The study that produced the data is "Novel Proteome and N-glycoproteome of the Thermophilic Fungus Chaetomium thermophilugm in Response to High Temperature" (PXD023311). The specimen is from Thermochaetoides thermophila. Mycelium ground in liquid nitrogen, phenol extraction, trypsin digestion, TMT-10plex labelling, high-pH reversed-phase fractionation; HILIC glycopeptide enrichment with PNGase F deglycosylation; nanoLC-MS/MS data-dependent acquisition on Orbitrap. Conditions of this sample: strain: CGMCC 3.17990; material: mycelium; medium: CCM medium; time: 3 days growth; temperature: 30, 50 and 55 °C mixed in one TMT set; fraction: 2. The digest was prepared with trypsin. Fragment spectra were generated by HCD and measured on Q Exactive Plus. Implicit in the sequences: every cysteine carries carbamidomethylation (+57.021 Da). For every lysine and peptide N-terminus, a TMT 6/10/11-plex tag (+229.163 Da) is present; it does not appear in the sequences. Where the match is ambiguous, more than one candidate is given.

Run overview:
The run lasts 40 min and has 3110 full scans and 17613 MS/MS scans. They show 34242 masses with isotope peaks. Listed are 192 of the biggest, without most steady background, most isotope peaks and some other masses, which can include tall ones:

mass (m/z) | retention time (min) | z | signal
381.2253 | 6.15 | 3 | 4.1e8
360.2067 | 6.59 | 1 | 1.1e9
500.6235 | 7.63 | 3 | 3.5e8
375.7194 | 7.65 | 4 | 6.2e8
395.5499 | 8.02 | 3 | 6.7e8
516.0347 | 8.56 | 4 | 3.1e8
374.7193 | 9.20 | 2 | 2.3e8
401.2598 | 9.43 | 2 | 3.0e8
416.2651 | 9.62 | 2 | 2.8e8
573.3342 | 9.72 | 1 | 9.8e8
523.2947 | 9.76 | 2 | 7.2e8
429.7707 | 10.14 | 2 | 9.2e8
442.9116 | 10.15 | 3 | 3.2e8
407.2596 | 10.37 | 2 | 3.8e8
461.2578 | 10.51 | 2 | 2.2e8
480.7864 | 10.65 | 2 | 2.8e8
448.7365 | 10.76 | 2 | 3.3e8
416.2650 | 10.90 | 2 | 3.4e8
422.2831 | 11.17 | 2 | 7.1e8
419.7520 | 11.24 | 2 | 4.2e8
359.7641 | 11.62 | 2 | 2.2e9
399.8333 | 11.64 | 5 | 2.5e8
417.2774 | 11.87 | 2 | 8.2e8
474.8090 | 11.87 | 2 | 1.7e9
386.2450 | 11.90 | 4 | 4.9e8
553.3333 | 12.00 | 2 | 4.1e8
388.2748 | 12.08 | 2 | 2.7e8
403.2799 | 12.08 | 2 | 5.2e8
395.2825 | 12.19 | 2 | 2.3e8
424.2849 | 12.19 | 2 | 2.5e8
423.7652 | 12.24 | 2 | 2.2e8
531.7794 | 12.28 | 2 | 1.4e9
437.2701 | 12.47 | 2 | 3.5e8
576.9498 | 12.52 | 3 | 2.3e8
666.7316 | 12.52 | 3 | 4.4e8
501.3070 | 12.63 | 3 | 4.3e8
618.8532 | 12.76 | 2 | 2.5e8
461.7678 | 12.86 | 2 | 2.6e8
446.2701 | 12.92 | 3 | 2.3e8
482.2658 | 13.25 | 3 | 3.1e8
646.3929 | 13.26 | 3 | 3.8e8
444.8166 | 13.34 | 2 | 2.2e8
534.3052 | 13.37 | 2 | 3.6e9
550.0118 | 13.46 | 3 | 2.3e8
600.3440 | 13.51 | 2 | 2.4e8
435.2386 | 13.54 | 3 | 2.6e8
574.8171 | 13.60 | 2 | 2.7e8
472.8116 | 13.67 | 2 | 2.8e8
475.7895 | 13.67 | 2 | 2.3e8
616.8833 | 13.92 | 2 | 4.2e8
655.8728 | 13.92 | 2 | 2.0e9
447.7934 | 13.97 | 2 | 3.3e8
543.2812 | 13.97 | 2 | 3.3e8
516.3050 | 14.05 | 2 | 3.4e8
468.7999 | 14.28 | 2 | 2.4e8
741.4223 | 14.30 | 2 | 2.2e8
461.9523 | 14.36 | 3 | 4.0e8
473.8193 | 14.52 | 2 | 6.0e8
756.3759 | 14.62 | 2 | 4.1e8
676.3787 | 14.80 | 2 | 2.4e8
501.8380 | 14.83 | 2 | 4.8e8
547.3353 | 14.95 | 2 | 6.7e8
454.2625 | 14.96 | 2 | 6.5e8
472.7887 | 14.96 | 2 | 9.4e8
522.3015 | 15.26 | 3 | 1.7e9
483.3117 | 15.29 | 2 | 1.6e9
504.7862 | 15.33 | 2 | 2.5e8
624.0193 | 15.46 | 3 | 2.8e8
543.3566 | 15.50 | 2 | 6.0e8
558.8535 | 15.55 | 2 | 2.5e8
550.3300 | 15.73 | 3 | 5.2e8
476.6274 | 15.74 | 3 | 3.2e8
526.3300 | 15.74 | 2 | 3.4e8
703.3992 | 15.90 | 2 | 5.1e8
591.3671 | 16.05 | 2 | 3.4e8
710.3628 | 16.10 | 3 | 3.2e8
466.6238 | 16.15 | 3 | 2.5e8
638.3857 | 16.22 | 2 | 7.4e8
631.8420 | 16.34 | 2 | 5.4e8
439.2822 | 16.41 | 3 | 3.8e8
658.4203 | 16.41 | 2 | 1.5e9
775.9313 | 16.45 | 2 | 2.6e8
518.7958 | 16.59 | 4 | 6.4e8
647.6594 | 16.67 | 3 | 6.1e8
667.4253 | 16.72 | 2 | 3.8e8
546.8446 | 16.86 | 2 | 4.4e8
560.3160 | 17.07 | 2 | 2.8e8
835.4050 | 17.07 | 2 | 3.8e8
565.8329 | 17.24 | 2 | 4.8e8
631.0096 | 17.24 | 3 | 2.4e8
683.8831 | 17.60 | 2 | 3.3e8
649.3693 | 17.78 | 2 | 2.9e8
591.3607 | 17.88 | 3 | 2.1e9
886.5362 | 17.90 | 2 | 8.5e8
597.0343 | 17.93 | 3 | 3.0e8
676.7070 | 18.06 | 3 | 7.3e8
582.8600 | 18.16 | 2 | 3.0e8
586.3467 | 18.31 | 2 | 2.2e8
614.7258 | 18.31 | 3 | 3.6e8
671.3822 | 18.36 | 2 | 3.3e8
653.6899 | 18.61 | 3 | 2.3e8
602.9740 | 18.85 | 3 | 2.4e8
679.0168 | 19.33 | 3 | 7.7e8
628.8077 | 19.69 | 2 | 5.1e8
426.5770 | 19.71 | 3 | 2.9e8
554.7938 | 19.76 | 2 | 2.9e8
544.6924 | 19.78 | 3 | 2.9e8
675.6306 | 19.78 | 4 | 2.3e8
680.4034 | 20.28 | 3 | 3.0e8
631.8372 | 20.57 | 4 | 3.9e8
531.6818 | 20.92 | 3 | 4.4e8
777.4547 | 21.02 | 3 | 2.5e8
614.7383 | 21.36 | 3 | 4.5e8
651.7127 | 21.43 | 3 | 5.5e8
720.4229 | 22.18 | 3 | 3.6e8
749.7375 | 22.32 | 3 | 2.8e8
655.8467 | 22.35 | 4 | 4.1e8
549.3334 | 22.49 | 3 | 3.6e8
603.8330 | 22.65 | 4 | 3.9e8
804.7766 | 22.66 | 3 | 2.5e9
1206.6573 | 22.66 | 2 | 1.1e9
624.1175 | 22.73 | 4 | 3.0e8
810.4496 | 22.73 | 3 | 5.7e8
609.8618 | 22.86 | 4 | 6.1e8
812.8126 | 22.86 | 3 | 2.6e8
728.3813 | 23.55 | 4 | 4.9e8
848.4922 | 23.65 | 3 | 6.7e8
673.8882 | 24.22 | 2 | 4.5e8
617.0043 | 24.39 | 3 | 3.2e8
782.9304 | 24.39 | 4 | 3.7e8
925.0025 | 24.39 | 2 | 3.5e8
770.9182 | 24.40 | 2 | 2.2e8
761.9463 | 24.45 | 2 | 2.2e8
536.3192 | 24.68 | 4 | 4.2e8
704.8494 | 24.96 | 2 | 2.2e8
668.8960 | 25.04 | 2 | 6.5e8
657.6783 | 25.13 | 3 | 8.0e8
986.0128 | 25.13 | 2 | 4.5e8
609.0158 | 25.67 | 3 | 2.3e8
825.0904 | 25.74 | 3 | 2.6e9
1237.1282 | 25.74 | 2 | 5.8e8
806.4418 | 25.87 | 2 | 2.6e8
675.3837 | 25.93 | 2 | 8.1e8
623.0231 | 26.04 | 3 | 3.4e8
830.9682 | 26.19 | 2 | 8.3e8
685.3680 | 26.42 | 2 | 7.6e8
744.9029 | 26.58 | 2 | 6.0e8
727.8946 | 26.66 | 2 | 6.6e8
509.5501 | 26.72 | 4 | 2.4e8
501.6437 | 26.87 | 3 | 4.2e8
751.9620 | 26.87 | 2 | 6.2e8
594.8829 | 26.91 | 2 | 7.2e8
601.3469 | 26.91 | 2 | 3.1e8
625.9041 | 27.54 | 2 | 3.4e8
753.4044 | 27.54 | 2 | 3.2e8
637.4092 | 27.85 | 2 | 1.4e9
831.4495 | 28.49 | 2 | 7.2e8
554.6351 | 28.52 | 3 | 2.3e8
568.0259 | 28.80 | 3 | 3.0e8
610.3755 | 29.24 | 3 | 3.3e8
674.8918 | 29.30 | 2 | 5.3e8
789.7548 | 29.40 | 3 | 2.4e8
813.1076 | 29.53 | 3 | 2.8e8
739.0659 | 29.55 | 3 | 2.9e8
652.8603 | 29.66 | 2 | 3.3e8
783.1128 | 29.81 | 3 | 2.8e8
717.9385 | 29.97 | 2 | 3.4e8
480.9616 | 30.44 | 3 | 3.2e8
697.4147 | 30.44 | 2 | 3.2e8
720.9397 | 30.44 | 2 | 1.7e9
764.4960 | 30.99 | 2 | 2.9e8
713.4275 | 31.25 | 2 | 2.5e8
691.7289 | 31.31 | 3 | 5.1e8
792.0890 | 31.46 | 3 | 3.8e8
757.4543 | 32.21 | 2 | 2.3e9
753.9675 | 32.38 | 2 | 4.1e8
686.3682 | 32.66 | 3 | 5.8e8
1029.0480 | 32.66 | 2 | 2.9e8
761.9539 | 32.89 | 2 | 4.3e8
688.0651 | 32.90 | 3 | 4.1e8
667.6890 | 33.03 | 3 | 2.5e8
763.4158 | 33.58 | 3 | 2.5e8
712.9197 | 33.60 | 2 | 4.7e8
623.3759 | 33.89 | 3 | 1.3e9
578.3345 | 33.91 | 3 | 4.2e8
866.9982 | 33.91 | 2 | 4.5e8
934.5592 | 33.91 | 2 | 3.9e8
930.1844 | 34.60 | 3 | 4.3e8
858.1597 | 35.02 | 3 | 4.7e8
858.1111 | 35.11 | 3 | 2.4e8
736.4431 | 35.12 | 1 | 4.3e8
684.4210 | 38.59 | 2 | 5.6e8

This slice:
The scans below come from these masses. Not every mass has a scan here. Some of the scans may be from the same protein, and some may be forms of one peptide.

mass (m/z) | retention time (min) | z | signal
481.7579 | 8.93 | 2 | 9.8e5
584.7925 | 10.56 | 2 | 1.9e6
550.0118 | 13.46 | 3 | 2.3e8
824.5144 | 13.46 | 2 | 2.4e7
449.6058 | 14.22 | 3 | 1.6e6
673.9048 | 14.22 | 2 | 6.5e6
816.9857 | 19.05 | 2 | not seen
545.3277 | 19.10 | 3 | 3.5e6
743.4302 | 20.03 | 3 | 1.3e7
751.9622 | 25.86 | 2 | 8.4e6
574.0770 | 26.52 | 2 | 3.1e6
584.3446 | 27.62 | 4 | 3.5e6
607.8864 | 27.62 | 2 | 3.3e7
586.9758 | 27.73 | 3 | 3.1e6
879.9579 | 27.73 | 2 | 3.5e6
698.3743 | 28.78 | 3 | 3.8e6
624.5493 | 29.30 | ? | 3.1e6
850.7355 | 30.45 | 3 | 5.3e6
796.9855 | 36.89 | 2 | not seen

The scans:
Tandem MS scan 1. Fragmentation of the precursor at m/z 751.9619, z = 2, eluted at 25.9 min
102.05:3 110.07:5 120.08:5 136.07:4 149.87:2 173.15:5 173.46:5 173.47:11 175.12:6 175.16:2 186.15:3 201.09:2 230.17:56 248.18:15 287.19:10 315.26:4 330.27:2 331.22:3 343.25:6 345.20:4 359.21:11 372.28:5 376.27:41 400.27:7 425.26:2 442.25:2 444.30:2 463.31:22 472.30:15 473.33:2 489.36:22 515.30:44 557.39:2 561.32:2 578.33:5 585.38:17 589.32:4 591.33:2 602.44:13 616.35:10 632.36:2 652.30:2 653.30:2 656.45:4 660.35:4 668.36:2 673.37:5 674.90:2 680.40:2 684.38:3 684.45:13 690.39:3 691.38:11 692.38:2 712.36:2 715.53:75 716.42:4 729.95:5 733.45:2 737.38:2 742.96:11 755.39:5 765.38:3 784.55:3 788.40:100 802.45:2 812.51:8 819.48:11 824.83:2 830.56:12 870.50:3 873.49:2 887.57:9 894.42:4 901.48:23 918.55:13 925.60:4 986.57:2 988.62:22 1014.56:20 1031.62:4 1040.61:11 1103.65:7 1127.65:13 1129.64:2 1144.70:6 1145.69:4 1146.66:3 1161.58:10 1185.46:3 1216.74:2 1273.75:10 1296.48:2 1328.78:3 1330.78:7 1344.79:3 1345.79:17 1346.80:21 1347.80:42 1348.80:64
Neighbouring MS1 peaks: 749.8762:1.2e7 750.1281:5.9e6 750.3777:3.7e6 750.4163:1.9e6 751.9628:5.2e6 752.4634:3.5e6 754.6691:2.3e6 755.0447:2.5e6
Matched peaks: y(1) +K 376.27, y(2) +S 463.31, y(3) +D 578.33, y(5) +QI 819.48, y(6) +V 918.55, y(7) +L 1031.62, y(8) +L 1144.70, b(1) +E 359.21, b(2) +L 472.30, b(3) +L 585.38, b(4) +V 684.45, b(5) +Q 812.51, b(6) +I 925.60, b(7) +D 1040.61, b(8) +S 1127.65, y(5)-NH3 802.45, a(1) 331.22, a(2) 444.30, a(3) 557.39, a(4) 656.45, parent-H2O++ 742.96, E immonium 102.05, tag ion 230.17
Rank 1: ELLVQIDSK
Confidence: 99%
Protein: 64 kDa mitochondrial NADH dehydrogenase-like protein (CTHT_0039370, G0S494, Chaetomium thermophilum)

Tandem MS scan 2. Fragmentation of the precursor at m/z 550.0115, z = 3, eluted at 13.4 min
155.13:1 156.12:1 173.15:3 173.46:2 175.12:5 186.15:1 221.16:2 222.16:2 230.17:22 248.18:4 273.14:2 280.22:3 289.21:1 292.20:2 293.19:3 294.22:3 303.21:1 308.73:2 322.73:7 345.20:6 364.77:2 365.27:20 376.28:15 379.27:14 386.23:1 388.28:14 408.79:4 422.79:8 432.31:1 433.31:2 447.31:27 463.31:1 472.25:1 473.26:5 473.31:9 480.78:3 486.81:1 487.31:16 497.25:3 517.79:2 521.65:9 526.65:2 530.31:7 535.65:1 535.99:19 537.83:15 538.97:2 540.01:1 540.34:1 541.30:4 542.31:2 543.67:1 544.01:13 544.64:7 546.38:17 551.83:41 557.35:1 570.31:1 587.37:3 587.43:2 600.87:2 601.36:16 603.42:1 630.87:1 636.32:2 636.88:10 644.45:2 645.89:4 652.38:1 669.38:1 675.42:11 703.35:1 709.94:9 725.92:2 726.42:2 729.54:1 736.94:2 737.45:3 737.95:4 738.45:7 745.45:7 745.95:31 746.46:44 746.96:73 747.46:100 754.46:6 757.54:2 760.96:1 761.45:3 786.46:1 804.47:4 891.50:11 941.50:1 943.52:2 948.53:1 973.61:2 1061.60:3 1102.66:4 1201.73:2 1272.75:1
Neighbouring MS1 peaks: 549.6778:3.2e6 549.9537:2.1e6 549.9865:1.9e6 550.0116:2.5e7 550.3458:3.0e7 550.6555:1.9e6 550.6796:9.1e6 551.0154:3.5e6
Matched peaks: y(1) +K 376.28, y(2) +A 447.31, y(3) +V 546.38, y(4) +E 675.42, y(5) +E 804.47, y(6) +S 891.50, y(8) +GI 1061.60, b(1) +K 587.43, b(1)++ 294.22, b(2) +G 644.45, b(2)++ 322.73, b(3) +I 757.54, b(3)++ 379.27, b(4)++ +S 422.79, b(5) +E 973.61, b(5)++ 487.31, b(6) +E 1102.66, b(6)++ 551.83, b(7) +V 1201.73, b(7)++ 601.36, b(8) +A 1272.75, b(8)++ 636.88, y(5)-H2O 786.46, a(3) 729.54, parent-H2O+++ 544.01, tag ion 230.17
Rank 1: KGISEEVAK
Confidence: 99%
Protein: 60S ribosomal protein L24-like protein (CTHT_0014380, G0S1P9, Chaetomium thermophilum)

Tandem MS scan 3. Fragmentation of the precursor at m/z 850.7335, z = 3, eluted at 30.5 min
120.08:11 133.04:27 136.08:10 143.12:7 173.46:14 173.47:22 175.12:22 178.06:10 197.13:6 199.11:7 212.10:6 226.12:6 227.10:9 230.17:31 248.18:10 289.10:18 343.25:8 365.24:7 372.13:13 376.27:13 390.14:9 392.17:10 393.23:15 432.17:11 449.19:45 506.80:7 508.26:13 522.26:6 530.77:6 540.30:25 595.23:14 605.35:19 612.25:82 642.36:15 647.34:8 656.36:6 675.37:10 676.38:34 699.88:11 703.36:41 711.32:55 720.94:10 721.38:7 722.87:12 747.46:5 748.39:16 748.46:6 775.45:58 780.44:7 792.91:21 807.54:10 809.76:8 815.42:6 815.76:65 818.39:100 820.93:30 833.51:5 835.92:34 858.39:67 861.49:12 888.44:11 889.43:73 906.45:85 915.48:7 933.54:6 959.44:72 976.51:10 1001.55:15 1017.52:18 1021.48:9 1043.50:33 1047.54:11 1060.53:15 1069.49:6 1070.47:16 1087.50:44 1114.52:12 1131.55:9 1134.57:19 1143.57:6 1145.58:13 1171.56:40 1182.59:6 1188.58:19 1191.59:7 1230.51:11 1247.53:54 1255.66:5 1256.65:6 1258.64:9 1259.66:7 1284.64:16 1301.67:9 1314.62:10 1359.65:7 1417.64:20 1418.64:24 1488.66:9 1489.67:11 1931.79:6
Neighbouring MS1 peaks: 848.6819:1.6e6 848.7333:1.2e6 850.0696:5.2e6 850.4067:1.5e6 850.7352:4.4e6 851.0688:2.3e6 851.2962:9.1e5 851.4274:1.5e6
Matched peaks: -
Rank 1: unknown

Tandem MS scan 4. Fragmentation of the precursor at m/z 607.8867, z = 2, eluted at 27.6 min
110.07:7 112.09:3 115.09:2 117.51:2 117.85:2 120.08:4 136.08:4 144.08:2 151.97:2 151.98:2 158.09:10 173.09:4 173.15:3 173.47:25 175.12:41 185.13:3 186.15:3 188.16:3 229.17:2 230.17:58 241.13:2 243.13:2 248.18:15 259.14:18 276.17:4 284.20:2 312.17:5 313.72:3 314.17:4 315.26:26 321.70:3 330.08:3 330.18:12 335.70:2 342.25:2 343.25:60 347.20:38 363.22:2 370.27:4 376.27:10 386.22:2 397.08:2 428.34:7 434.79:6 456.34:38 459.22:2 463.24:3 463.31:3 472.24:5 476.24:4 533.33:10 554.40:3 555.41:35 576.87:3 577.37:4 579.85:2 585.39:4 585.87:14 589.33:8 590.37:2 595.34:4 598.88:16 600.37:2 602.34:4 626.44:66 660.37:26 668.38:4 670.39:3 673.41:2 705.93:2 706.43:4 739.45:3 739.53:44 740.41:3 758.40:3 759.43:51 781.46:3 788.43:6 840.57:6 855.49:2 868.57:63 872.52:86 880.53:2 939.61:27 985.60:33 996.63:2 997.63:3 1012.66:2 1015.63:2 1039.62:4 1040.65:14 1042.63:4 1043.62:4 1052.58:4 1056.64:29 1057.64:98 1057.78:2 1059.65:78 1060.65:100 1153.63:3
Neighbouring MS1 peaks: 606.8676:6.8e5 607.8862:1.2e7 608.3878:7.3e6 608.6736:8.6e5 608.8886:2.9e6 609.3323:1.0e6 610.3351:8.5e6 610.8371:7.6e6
Matched peaks: y(1) +R 175.12, y(2) +T 276.17, y(3) +A 347.20, y(4) +E 476.24, y(5) +L 589.33, y(6) +A 660.37, y(7) +V 759.43, y(8) +I 872.52, b(1) +L 343.25, b(2) +I 456.34, b(3) +V 555.41, b(4) +A 626.44, b(5) +L 739.53, b(6) +E 868.57, b(7) +A 939.61, b(8) +T 1040.65, y(1)-NH3 158.09, y(2)-NH3 259.14, y(3)-NH3 330.18, y(4)-NH3 459.22, y(8)-NH3 855.49, a(1) 315.26, a(2) 428.34, a(6) 840.57, a(8) 1012.66, parent-H2O++ 598.88, AT internal 173.09, AL internal 185.13, LE internal 243.13, IVA internal 284.20, ALE internal 314.17, R-NH3 immonium 112.09, tag ion 230.17
Rank 1: LIVALEATR
Confidence: 99%
Protein: Ribonuclease III-like protein (CTHT_0050320, G0SCV2, Chaetomium thermophilum)

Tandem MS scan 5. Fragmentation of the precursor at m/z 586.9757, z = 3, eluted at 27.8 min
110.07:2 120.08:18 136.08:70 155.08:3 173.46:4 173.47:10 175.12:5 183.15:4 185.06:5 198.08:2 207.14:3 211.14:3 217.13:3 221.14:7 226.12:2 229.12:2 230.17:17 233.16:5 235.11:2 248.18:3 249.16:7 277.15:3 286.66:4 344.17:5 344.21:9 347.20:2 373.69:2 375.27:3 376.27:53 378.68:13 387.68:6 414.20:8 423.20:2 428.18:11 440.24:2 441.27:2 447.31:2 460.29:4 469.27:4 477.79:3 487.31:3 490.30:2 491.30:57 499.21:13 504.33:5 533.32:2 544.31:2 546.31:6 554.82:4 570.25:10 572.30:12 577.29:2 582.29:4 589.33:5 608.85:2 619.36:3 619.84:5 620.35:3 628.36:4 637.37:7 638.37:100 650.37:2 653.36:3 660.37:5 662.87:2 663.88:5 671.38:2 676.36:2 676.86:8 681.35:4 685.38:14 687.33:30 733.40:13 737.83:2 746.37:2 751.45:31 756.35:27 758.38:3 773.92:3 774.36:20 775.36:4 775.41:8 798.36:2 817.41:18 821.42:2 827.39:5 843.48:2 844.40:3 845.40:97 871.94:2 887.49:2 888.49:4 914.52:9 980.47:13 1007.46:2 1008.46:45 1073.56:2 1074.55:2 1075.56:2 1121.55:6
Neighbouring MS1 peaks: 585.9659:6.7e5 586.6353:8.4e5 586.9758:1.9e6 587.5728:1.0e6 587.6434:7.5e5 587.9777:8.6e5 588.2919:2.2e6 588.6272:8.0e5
Matched peaks: y(1) +K 376.27, y(2) +D 491.30, y(3) +F 638.37, y(4) +L 751.45, y(5) +Y 914.52, b(2) +GG 344.21, b(3) +P 441.27, b(4) +M 572.30, b(5) +D 687.33, b(6) +S 774.36, b(7) +A 845.40, b(8) +Y 1008.46, b(9) +L 1121.55, y(3)-H2O 620.35, b(6)-H2O 756.35, b(7)-H2O 827.39, a(4) 544.31, a(6) 746.37, a(7) 817.41, a(8) 980.47, GP internal 155.08, AY internal 235.11, YL-CO internal 249.16, YL internal 277.15, F immonium 120.08, Y immonium 136.08, tag ion 230.17
Rank 1: GGPMDSAYLFDK
Confidence: 99%
Protein: Carbamoyl phosphate synthase arginine-specific small chain (CTHT_0034460, G0S6C8, Chaetomium thermophilum)

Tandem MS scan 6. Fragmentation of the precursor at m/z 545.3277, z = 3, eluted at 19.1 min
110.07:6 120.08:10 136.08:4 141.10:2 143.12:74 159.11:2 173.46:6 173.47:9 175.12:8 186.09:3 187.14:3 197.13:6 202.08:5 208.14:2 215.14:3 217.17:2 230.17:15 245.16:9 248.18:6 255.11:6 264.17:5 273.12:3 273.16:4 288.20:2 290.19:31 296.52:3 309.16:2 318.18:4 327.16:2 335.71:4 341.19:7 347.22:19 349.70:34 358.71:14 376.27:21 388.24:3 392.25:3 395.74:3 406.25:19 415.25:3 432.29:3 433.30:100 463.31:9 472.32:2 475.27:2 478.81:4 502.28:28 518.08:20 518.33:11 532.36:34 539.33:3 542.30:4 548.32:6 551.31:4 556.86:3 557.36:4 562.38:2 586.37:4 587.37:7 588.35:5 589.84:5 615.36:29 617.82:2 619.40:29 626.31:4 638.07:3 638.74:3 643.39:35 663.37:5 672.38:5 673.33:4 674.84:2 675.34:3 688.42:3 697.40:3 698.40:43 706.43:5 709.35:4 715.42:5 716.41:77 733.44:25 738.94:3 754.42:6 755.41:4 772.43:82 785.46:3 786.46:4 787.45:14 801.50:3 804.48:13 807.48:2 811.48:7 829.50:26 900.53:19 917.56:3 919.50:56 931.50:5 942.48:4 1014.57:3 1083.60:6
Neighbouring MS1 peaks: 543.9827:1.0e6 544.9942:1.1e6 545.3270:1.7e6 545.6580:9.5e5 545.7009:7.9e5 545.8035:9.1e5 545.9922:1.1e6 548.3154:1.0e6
Matched peaks: y(1) +K 376.27, y(2) +G 433.30, y(3) +V 532.36, y(4) +S 619.40, y(5) +N 733.44, y(6) +A 804.48, y(7) +I 917.56, b(2) +SA 388.24, b(3) +N 502.28, b(4) +I 615.36, b(5) +T 716.41, b(6) +I 829.50, b(7) +A 900.53, b(8) +N 1014.57, y(5)-H2O 715.42, y(5)-NH3++ 358.71, y(6)-H2O 786.46, y(6)-NH3 787.45, b(5)-H2O 698.40, b(6)-H2O 811.48, b(9)-H2O 1083.60, a(4) 587.37, a(5) 688.42, a(6) 801.50, AN internal 186.09, IT-CO internal 187.14, IT-H2O internal 197.13, NS internal 202.08, IT internal 215.14, ANS-H2O internal 255.11, ANS internal 273.12, tag ion 230.17
Rank 1: SANITIANSVGK selected as M+1
Confidence: 99%
Protein: Ribosome-associated molecular chaperone SSB1 (SSB1, G0SCU5, Chaetomium thermophilum)

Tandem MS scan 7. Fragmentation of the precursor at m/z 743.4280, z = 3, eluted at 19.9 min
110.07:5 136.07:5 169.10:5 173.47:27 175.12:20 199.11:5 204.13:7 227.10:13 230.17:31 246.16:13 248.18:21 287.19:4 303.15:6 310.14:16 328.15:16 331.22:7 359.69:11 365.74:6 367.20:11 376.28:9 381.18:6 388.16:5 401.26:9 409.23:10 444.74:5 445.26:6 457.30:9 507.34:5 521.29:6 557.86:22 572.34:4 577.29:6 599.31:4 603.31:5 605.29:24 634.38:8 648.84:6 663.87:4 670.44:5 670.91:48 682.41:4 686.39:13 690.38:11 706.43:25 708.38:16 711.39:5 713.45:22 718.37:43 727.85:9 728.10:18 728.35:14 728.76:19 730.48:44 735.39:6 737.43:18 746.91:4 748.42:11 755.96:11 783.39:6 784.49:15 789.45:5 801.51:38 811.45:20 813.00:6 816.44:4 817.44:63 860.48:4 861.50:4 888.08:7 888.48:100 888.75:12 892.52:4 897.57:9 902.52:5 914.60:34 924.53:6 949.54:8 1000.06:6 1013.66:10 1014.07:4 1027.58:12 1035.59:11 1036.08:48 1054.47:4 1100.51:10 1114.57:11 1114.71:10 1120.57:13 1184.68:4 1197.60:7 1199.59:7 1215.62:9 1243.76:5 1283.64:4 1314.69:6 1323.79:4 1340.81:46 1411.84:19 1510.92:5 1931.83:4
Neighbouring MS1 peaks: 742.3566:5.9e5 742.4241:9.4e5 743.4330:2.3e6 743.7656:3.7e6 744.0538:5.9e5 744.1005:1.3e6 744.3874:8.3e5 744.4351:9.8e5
Matched peaks: y(1) +R 175.12, y(4) +PTK 730.48, y(4)++ 365.74, y(5) +A 801.51, y(5)++ 401.26, y(6) +I 914.60, y(7) +V 1013.66, y(7)++ 507.34, y(8) +T 1114.71, y(8)++ 557.86, y(9) +E 1243.76, y(10) +P 1340.81, y(10)++ 670.91, y(11) +A 1411.84, y(11)++ 706.43, y(12) +V 1510.92, y(12)++ 755.96, y(14)++ +CL 892.52, y(15)++ +N 949.54, b(1) +T 331.22, b(2) +N 445.26, b(3) +C 605.29, b(4) +L 718.37, b(5) +V 817.44, b(6) +A 888.48, b(8) +PE 1114.57, b(9) +T 1215.62, b(10) +V 1314.69, b(15)++ 1027.58, y(4)-NH3 713.45, y(5)-NH3 784.49, y(6)-NH3 897.57, y(10)-NH3 1323.79, b(9)-H2O 1197.60, a(3) 577.29, a(4) 690.38, a(5) 789.45, a(6) 860.48, parent-H2O+++ 737.43, AP internal 169.10, PT internal 199.11, PE internal 227.10, PET-H2O internal 310.14, PET internal 328.15, NCL internal 388.16, tag ion 230.17
Rank 1: TNCLVAPETVIAPTKR
Confidence: 99%
Protein: Small ribosomal subunit protein uS10m (CTHT_0022500, G0S4E2, Chaetomium thermophilum)

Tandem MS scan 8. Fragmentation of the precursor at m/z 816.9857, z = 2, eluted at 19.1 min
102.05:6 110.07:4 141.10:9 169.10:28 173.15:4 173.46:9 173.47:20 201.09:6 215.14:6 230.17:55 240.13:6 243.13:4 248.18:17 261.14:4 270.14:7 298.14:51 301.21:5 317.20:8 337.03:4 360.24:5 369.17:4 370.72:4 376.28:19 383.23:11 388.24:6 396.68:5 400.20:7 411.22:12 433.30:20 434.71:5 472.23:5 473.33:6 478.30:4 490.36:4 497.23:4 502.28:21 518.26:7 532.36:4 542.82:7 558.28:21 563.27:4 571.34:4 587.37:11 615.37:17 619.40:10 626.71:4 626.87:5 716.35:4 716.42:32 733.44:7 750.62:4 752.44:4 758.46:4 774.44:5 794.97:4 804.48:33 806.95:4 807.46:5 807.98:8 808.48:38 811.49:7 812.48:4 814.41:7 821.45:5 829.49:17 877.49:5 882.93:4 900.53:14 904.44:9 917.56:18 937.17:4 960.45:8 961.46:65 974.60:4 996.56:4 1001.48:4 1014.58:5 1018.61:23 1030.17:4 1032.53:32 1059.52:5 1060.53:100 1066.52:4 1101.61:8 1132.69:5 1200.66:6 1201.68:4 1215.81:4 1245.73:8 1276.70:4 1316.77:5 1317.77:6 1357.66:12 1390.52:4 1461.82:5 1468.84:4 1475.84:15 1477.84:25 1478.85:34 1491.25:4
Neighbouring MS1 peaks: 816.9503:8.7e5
Matched peaks: y(1) +K 376.28, y(2) +G 433.30, y(3) +V 532.36, y(4) +S 619.40, y(5) +N 733.44, y(6) +A 804.48, y(7) +I 917.56, y(8) +T 1018.61, y(10) +NI 1245.73, y(11) +A 1316.77, b(1) +S 317.20, b(2) +A 388.24, b(3) +N 502.28, b(4) +I 615.37, b(5) +T 716.42, b(6) +I 829.49, b(7) +A 900.53, b(8) +N 1014.58, b(9) +S 1101.61, b(10) +V 1200.66, b(6)-H2O 811.49, b(6)-NH3 812.48, b(8)-H2O 996.56, a(2) 360.24, a(4) 587.37, parent-H2O++ 807.98, parent-NH3++ 808.48, tag ion 230.17, y(11) isotope 1317.77
Rank 1: SANITIANSVGK
Confidence: 99%
Protein: Ribosome-associated molecular chaperone SSB1 (SSB1, G0SCU5, Chaetomium thermophilum)

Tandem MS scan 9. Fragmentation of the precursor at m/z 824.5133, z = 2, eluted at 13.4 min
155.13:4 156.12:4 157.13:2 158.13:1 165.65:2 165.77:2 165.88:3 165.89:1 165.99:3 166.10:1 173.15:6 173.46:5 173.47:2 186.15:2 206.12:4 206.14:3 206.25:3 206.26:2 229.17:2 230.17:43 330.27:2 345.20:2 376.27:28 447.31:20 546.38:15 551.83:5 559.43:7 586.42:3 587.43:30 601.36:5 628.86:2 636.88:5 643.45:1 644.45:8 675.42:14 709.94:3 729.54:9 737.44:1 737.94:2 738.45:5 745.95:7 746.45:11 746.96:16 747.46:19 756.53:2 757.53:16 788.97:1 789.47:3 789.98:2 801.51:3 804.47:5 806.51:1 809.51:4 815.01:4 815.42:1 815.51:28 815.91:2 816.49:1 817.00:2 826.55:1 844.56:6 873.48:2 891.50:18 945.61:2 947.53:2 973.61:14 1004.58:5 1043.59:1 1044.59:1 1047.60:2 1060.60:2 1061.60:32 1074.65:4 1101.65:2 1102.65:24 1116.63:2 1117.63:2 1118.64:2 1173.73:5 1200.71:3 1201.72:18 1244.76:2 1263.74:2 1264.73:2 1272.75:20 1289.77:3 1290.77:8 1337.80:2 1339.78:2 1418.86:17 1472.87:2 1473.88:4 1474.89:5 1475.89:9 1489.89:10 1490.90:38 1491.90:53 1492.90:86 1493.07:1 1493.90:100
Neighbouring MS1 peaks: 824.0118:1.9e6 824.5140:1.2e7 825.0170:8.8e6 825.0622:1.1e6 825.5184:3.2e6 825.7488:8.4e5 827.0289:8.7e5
The same neutral mass as scan 2, in a different charge state and at about the same time. The peaks in common include that scan's b(8)++, y(1), y(2), y(3), y(4), y(5), y(6) and y(8).
Matched peaks: y(1) +K 376.27, y(2) +A 447.31, y(3) +V 546.38, y(4) +E 675.42, y(5) +E 804.47, y(6) +S 891.50, y(7) +I 1004.58, y(8) +G 1061.60, b(1) +K 587.43, b(2) +G 644.45, b(3) +I 757.53, b(4) +S 844.56, b(5) +E 973.61, b(6) +E 1102.65, b(6)++ 551.83, b(7) +V 1201.72, b(7)++ 601.36, b(8) +A 1272.75, b(8)++ 636.88, y(6)-H2O 873.48, y(8)-H2O 1043.59, b(4)-H2O 826.55, a(1) 559.43, a(3) 729.54, a(5) 945.61, a(6) 1074.65, a(7) 1173.73, a(8) 1244.76, parent-H2O++ 815.51, tag ion 230.17, y(8)-H2O isotope 1044.59
Rank 1: KGISEEVAK
Confidence: 99%
Protein: 60S ribosomal protein L24-like protein (CTHT_0014380, G0S1P9, Chaetomium thermophilum)

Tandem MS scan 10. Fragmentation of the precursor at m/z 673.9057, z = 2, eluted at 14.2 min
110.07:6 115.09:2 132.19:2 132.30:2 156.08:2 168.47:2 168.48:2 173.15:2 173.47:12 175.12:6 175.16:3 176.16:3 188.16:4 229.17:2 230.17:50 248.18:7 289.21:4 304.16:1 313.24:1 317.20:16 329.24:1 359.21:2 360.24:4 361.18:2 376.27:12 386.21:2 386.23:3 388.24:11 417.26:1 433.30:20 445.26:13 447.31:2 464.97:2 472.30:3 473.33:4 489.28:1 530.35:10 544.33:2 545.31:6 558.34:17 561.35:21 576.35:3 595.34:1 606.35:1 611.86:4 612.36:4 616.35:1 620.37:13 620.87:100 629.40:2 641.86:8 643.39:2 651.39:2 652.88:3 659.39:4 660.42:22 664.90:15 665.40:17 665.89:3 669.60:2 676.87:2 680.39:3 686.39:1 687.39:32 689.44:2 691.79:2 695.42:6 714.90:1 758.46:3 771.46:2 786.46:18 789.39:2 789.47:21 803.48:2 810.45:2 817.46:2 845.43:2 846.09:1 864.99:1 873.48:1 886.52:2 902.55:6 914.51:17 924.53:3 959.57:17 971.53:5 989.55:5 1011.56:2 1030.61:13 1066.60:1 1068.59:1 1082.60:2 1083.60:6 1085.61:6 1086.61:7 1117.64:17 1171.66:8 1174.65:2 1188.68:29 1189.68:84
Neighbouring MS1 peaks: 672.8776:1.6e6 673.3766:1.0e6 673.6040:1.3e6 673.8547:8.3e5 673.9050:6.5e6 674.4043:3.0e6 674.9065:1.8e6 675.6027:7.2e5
Matched peaks: y(1) +K 376.27, y(2) +G 433.30, y(3) +Q 561.35, y(4) +V 660.42, y(5) +E 789.47, y(6) +I 902.55, y(7) +G 959.57, y(8) +A 1030.61, b(1) +S 317.20, b(2) +A 388.24, b(3) +G 445.26, b(4) +I 558.34, b(5) +E 687.39, b(6) +V 786.46, b(7) +Q 914.51, b(8) +G 971.53, y(3)-NH3 544.33, y(5)-H2O 771.46, y(5)-H2O++ 386.23, a(1) 289.21, a(2) 360.24, a(3) 417.26, a(4) 530.35, a(5) 659.39, a(6) 758.46, a(7) 886.52, parent-H2O++ 664.90, tag ion 230.17, parent-H2O++ isotope 665.40
Rank 1: SAGIEVQGK
Confidence: 99%
Protein: Small ribosomal subunit protein uS10m (CTHT_0022500, G0S4E2, Chaetomium thermophilum)

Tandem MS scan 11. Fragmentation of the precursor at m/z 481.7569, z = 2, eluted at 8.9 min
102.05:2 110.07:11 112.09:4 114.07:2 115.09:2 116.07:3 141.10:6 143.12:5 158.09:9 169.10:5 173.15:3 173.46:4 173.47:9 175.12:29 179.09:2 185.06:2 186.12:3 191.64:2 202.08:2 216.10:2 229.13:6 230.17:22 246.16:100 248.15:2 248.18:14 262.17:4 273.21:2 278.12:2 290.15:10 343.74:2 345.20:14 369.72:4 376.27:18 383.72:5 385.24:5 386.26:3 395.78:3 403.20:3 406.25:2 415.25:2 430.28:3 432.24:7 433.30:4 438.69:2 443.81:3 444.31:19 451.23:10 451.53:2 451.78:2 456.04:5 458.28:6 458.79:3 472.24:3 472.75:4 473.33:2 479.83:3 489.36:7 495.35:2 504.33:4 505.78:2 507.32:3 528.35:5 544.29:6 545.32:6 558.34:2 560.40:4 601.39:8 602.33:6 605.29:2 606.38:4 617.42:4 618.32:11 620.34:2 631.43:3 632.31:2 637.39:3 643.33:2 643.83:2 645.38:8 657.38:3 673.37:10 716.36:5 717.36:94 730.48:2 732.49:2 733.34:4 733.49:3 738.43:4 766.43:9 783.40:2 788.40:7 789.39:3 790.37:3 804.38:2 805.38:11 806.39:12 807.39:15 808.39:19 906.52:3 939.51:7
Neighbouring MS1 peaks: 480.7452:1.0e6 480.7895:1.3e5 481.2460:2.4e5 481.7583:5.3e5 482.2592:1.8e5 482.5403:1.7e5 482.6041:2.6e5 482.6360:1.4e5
Matched peaks: y(1) +R 175.12, y(2) +A 246.16, y(6) 618.32, b(1) +D 345.20, b(2) +L 458.28, b(3) +S 545.32, b(4) +G 602.33, b(5) +D 717.36, b(6) +A 788.40, y(1)-NH3 158.09, y(2)-NH3 229.13, a(2) 430.28, parent-H2O++ 472.75, R-NH3 immonium 112.09, tag ion 230.17
Rank 1: DLSGDAR
Confidence: 75%
Protein: Ribosome-associated molecular chaperone SSB1 (SSB1, G0SCU5, Chaetomium thermophilum), if the peptide is right

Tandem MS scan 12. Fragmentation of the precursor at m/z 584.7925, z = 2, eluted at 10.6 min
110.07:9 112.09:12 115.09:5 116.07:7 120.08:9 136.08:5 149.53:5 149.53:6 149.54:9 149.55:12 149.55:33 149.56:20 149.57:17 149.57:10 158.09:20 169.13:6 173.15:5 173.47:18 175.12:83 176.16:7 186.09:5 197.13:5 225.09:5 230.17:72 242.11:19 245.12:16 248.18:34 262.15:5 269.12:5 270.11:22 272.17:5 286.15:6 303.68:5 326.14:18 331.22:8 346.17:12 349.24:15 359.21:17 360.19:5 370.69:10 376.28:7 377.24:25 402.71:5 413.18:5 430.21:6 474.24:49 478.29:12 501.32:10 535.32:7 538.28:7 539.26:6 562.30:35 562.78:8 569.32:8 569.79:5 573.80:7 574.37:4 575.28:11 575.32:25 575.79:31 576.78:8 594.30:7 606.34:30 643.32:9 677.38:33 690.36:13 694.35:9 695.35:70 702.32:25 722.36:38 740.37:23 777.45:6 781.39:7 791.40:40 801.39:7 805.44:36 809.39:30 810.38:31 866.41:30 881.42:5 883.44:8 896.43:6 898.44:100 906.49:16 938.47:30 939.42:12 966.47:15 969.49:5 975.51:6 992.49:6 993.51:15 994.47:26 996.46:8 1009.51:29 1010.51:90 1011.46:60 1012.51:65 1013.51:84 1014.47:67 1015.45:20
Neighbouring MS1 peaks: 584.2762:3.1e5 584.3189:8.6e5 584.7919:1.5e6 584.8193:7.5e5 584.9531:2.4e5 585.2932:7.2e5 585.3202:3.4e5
Matched peaks: y(1) +R 175.12, y(3) +GQ 360.19, y(5) +FS 594.30, y(6) +T 695.35, y(7) +D 810.38, b(1) +E 359.21, b(2) +D 474.24, b(3) +T 575.28, b(4) +F 722.36, b(5) +S 809.39, b(6) +G 866.41, b(7) +Q 994.47, y(1)-NH3 158.09, y(2)-NH3 286.15, y(4)-NH3 430.21, a(1) 331.22, a(5) 781.39, a(7) 966.47, parent-H2O++ 575.79, R-NH3 immonium 112.09, F immonium 120.08, tag ion 230.17
Rank 1: EDTFSGQR
Confidence: 99%
Protein: 60S ribosomal protein L24-like protein (CTHT_0014380, G0S1P9, Chaetomium thermophilum)

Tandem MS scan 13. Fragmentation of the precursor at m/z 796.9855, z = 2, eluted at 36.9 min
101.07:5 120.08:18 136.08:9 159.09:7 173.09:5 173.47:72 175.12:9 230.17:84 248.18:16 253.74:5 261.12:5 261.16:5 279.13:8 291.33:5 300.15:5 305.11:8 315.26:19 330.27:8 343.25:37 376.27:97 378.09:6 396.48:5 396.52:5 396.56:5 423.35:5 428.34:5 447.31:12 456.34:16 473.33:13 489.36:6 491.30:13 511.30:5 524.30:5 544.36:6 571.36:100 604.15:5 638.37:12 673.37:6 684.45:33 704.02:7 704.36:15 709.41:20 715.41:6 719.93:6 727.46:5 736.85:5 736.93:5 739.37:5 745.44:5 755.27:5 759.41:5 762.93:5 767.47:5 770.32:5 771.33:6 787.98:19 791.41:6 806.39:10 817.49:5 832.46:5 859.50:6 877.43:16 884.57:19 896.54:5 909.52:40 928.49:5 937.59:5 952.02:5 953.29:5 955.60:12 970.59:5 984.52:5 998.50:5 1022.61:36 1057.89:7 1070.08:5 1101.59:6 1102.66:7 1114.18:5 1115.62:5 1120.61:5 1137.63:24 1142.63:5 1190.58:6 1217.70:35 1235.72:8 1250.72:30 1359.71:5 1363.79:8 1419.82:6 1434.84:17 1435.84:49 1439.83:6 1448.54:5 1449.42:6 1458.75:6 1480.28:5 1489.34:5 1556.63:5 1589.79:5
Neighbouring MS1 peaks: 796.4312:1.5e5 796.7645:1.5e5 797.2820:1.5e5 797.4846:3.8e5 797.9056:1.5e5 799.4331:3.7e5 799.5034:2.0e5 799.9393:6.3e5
Matched peaks: y(1) +K 376.27, y(2) +D 491.30, y(3) +F 638.37, y(4) +A 709.41, y(6) +LS 909.52, y(7) +I 1022.61, y(8) +D 1137.63, y(9) +L 1250.72, b(1) +L 343.25, b(2) +L 456.34, b(3) +D 571.36, b(4) +I 684.45, b(6) +LS 884.57, b(7) +A 955.60, b(8) +F 1102.66, b(9) +D 1217.70, y(8)-NH3 1120.61, b(7)-H2O 937.59, a(1) 315.26, a(2) 428.34, parent-H2O++ 787.98, F immonium 120.08, tag ion 230.17
Rank 1: LLDILSAFDK
Confidence: 99%
Protein: Small ribosomal subunit protein uS10m (CTHT_0022500, G0S4E2, Chaetomium thermophilum)

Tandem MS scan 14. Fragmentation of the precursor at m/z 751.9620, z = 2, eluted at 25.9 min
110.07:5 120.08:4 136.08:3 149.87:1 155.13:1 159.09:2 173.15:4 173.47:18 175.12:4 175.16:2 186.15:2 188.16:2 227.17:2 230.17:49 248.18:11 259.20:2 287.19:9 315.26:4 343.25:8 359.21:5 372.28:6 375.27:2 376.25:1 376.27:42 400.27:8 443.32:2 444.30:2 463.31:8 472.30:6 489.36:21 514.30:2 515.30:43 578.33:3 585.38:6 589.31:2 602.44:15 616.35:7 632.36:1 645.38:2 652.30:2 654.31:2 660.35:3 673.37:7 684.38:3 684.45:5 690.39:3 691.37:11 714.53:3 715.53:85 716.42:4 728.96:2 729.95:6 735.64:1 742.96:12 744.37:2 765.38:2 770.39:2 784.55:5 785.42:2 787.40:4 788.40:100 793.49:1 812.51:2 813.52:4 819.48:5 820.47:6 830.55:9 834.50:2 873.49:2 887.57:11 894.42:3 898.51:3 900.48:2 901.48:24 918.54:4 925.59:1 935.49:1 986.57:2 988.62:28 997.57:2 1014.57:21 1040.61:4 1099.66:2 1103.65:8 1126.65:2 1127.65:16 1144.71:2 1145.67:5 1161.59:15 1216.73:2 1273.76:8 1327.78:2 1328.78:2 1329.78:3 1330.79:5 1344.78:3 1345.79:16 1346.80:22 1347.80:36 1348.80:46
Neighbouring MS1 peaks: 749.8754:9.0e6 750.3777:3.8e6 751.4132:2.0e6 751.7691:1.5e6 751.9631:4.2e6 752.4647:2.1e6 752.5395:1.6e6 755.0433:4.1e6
Same precursor as scan 1 and at about the same time. The peaks in common include that scan's b(7), b(8), y(1), y(2), y(3), y(5), y(6) and y(8).
Matched peaks: y(1) +K 376.27, y(2) +S 463.31, y(3) +D 578.33, y(5) +QI 819.48, y(6) +V 918.54, y(8) +LL 1144.71, b(1) +E 359.21, b(2) +L 472.30, b(3) +L 585.38, b(4) +V 684.45, b(5) +Q 812.51, b(6) +I 925.59, b(7) +D 1040.61, b(8) +S 1127.65, a(2) 444.30, a(8) 1099.66, parent-H2O++ 742.96, tag ion 230.17
Rank 1: ELLVQIDSK
Confidence: 90%
Protein: 64 kDa mitochondrial NADH dehydrogenase-like protein (CTHT_0039370, G0S494, Chaetomium thermophilum)

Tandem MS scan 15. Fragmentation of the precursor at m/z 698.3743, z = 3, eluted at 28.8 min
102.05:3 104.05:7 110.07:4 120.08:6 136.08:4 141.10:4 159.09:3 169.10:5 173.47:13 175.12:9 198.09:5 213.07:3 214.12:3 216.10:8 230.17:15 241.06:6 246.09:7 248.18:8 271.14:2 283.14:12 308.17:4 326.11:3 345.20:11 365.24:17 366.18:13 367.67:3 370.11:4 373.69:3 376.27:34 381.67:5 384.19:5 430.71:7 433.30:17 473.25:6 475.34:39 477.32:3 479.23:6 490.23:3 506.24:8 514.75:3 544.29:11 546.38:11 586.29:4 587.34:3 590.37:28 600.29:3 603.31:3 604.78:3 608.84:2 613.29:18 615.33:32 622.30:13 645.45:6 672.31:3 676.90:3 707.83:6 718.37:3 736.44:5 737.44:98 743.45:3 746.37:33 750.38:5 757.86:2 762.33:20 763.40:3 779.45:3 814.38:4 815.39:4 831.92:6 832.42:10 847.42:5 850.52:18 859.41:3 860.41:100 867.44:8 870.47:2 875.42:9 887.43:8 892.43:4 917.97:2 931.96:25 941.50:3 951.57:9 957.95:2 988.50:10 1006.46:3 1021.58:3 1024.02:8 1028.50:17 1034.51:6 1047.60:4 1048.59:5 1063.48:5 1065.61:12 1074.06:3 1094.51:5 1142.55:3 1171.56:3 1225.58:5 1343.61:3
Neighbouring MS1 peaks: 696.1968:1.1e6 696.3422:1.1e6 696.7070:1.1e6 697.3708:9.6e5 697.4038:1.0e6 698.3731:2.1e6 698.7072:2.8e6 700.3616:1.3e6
Matched peaks: y(1) +K 376.27, y(2) +V 475.34, y(3) +D 590.37, y(4) +F 737.44, y(5) +I 850.52, y(6) +T 951.57, y(7) +N 1065.61, b(1) +N[+0.9840] 345.20, b(2) +Q 473.25, b(3) +A 544.29, b(4) +A 615.33, b(5) +M 746.37, b(6) +N 860.41, b(8) +PA 1028.50, b(9) +N 1142.55, y(7)-H2O 1047.60, y(7)-NH3 1048.59, y(9)-NH3++ 608.84, b(10)-H2O 1225.58, a(4) 587.34, a(5) 718.37, a(6) 832.42, PA-CO internal 141.10, PA internal 169.10, NT-H2O internal 198.09, NT internal 216.10, MN internal 246.09, QAA internal 271.14, NPA internal 283.14, PANT internal 384.19, M immonium 104.05, F immonium 120.08, tag ion 230.17
Rank 1: N[+0.9840]QAAMNPANTIFDVK
Confidence: 98%
Protein: Ribosome-associated molecular chaperone SSB1 (SSB1, G0SCU5, Chaetomium thermophilum)

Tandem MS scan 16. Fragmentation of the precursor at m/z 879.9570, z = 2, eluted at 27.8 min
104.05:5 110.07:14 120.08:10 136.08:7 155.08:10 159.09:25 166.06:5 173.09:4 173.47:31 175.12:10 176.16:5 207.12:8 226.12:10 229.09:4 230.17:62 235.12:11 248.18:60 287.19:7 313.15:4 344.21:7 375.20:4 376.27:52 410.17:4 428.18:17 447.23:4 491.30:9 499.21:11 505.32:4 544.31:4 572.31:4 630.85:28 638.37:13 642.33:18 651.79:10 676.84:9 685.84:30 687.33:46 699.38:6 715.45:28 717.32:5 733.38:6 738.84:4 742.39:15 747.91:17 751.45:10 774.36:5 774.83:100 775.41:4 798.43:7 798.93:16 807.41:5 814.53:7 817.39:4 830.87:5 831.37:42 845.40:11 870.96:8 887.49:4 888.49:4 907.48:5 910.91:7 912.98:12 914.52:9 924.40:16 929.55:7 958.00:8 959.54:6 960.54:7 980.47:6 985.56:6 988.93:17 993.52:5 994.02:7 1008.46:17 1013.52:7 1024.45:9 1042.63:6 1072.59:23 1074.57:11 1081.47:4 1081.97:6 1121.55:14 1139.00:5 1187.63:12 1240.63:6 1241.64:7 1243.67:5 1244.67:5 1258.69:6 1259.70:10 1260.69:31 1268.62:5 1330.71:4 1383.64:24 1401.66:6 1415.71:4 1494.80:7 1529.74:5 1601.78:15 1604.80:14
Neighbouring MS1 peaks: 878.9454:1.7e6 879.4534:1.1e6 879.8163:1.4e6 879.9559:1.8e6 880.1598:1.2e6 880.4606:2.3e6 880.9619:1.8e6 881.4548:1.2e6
Same neutral mass as scan 5, at another charge and at about the same time. The peaks in common include scan 5's b(7), b(8), b(9), y(1), y(2), y(3), y(4) and y(5).
Matched peaks: y(1) +K 376.27, y(2) +D 491.30, y(3) +F 638.37, y(4) +L 751.45, y(5) +Y 914.52, y(6) +A 985.56, y(7) +S 1072.59, y(10) +PMD 1415.71, b(1) +G 287.19, b(2) +G 344.21, b(4) +PM 572.31, b(5) +D 687.33, b(6) +S 774.36, b(7) +A 845.40, b(8) +Y 1008.46, b(9) +L 1121.55, b(10) +F 1268.62, b(11) +D 1383.64, a(4) 544.31, a(8) 980.47, a(10) 1240.63, parent-H2O++ 870.96, M immonium 104.05, F immonium 120.08, Y immonium 136.08, tag ion 230.17
Rank 1: GGPMDSAYLFDK
Confidence: 99%
Protein: Carbamoyl phosphate synthase arginine-specific small chain (CTHT_0034460, G0S6C8, Chaetomium thermophilum)

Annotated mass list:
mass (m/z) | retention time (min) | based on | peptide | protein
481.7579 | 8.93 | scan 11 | DLSGDAR (uncertain) | SSB1, if the peptide is right
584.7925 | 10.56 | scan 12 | EDTFSGQR | 60S ribosomal protein L24-like protein (G0S1P9)
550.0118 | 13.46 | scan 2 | KGISEEVAK | 60S ribosomal protein L24-like protein (G0S1P9)
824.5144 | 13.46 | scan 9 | KGISEEVAK | 60S ribosomal protein L24-like protein (G0S1P9)
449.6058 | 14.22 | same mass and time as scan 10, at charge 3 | SAGIEVQGK | Small ribosomal subunit protein uS10m (G0S4E2)
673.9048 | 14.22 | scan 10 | SAGIEVQGK | Small ribosomal subunit protein uS10m (G0S4E2)
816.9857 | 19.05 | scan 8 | SANITIANSVGK | SSB1
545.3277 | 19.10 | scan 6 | SANITIANSVGK selected as M+1 | SSB1
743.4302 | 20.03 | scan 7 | TNCLVAPETVIAPTKR | Small ribosomal subunit protein uS10m (G0S4E2)
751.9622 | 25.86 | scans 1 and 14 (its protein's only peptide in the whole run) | ELLVQIDSK | 64 kDa mitochondrial NADH dehydrogenase-like protein (G0S494) (rests on one peptide)
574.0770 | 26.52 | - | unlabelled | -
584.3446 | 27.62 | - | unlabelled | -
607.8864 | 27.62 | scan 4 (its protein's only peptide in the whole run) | LIVALEATR | Ribonuclease III-like protein (G0SCV2) (rests on one peptide)
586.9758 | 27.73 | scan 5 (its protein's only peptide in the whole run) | GGPMDSAYLFDK | Carbamoyl phosphate synthase arginine-specific small chain (G0S6C8) (rests on one peptide)
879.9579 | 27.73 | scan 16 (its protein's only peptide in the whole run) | GGPMDSAYLFDK | Carbamoyl phosphate synthase arginine-specific small chain (G0S6C8) (rests on one peptide)
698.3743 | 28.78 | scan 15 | N[+0.9840]QAAMNPANTIFDVK | SSB1
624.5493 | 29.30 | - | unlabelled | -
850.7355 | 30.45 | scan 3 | unlabelled | -
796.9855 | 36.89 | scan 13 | LLDILSAFDK | Small ribosomal subunit protein uS10m (G0S4E2)

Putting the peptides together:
- Scans 2, 9 and 12: 2 peptides of 60S ribosomal protein L24-like protein (CTHT_0014380, G0S1P9, Chaetomium thermophilum). These scans cover residues 5-12 and 105-113 of its 205 residues.
- Scans 6, 8 and 15: 2 peptides of Ribosome-associated molecular chaperone SSB1 (SSB1, G0SCU5, Chaetomium thermophilum). These scans cover residues 60-74 and 503-514 of its 614 residues. Scan 11 may belong here too.
- Scans 7, 10 and 13: 3 peptides of Small ribosomal subunit protein uS10m (CTHT_0022500, G0S4E2, Chaetomium thermophilum). These scans cover residues 338-346, 546-561 and 620-629 of its 711 residues.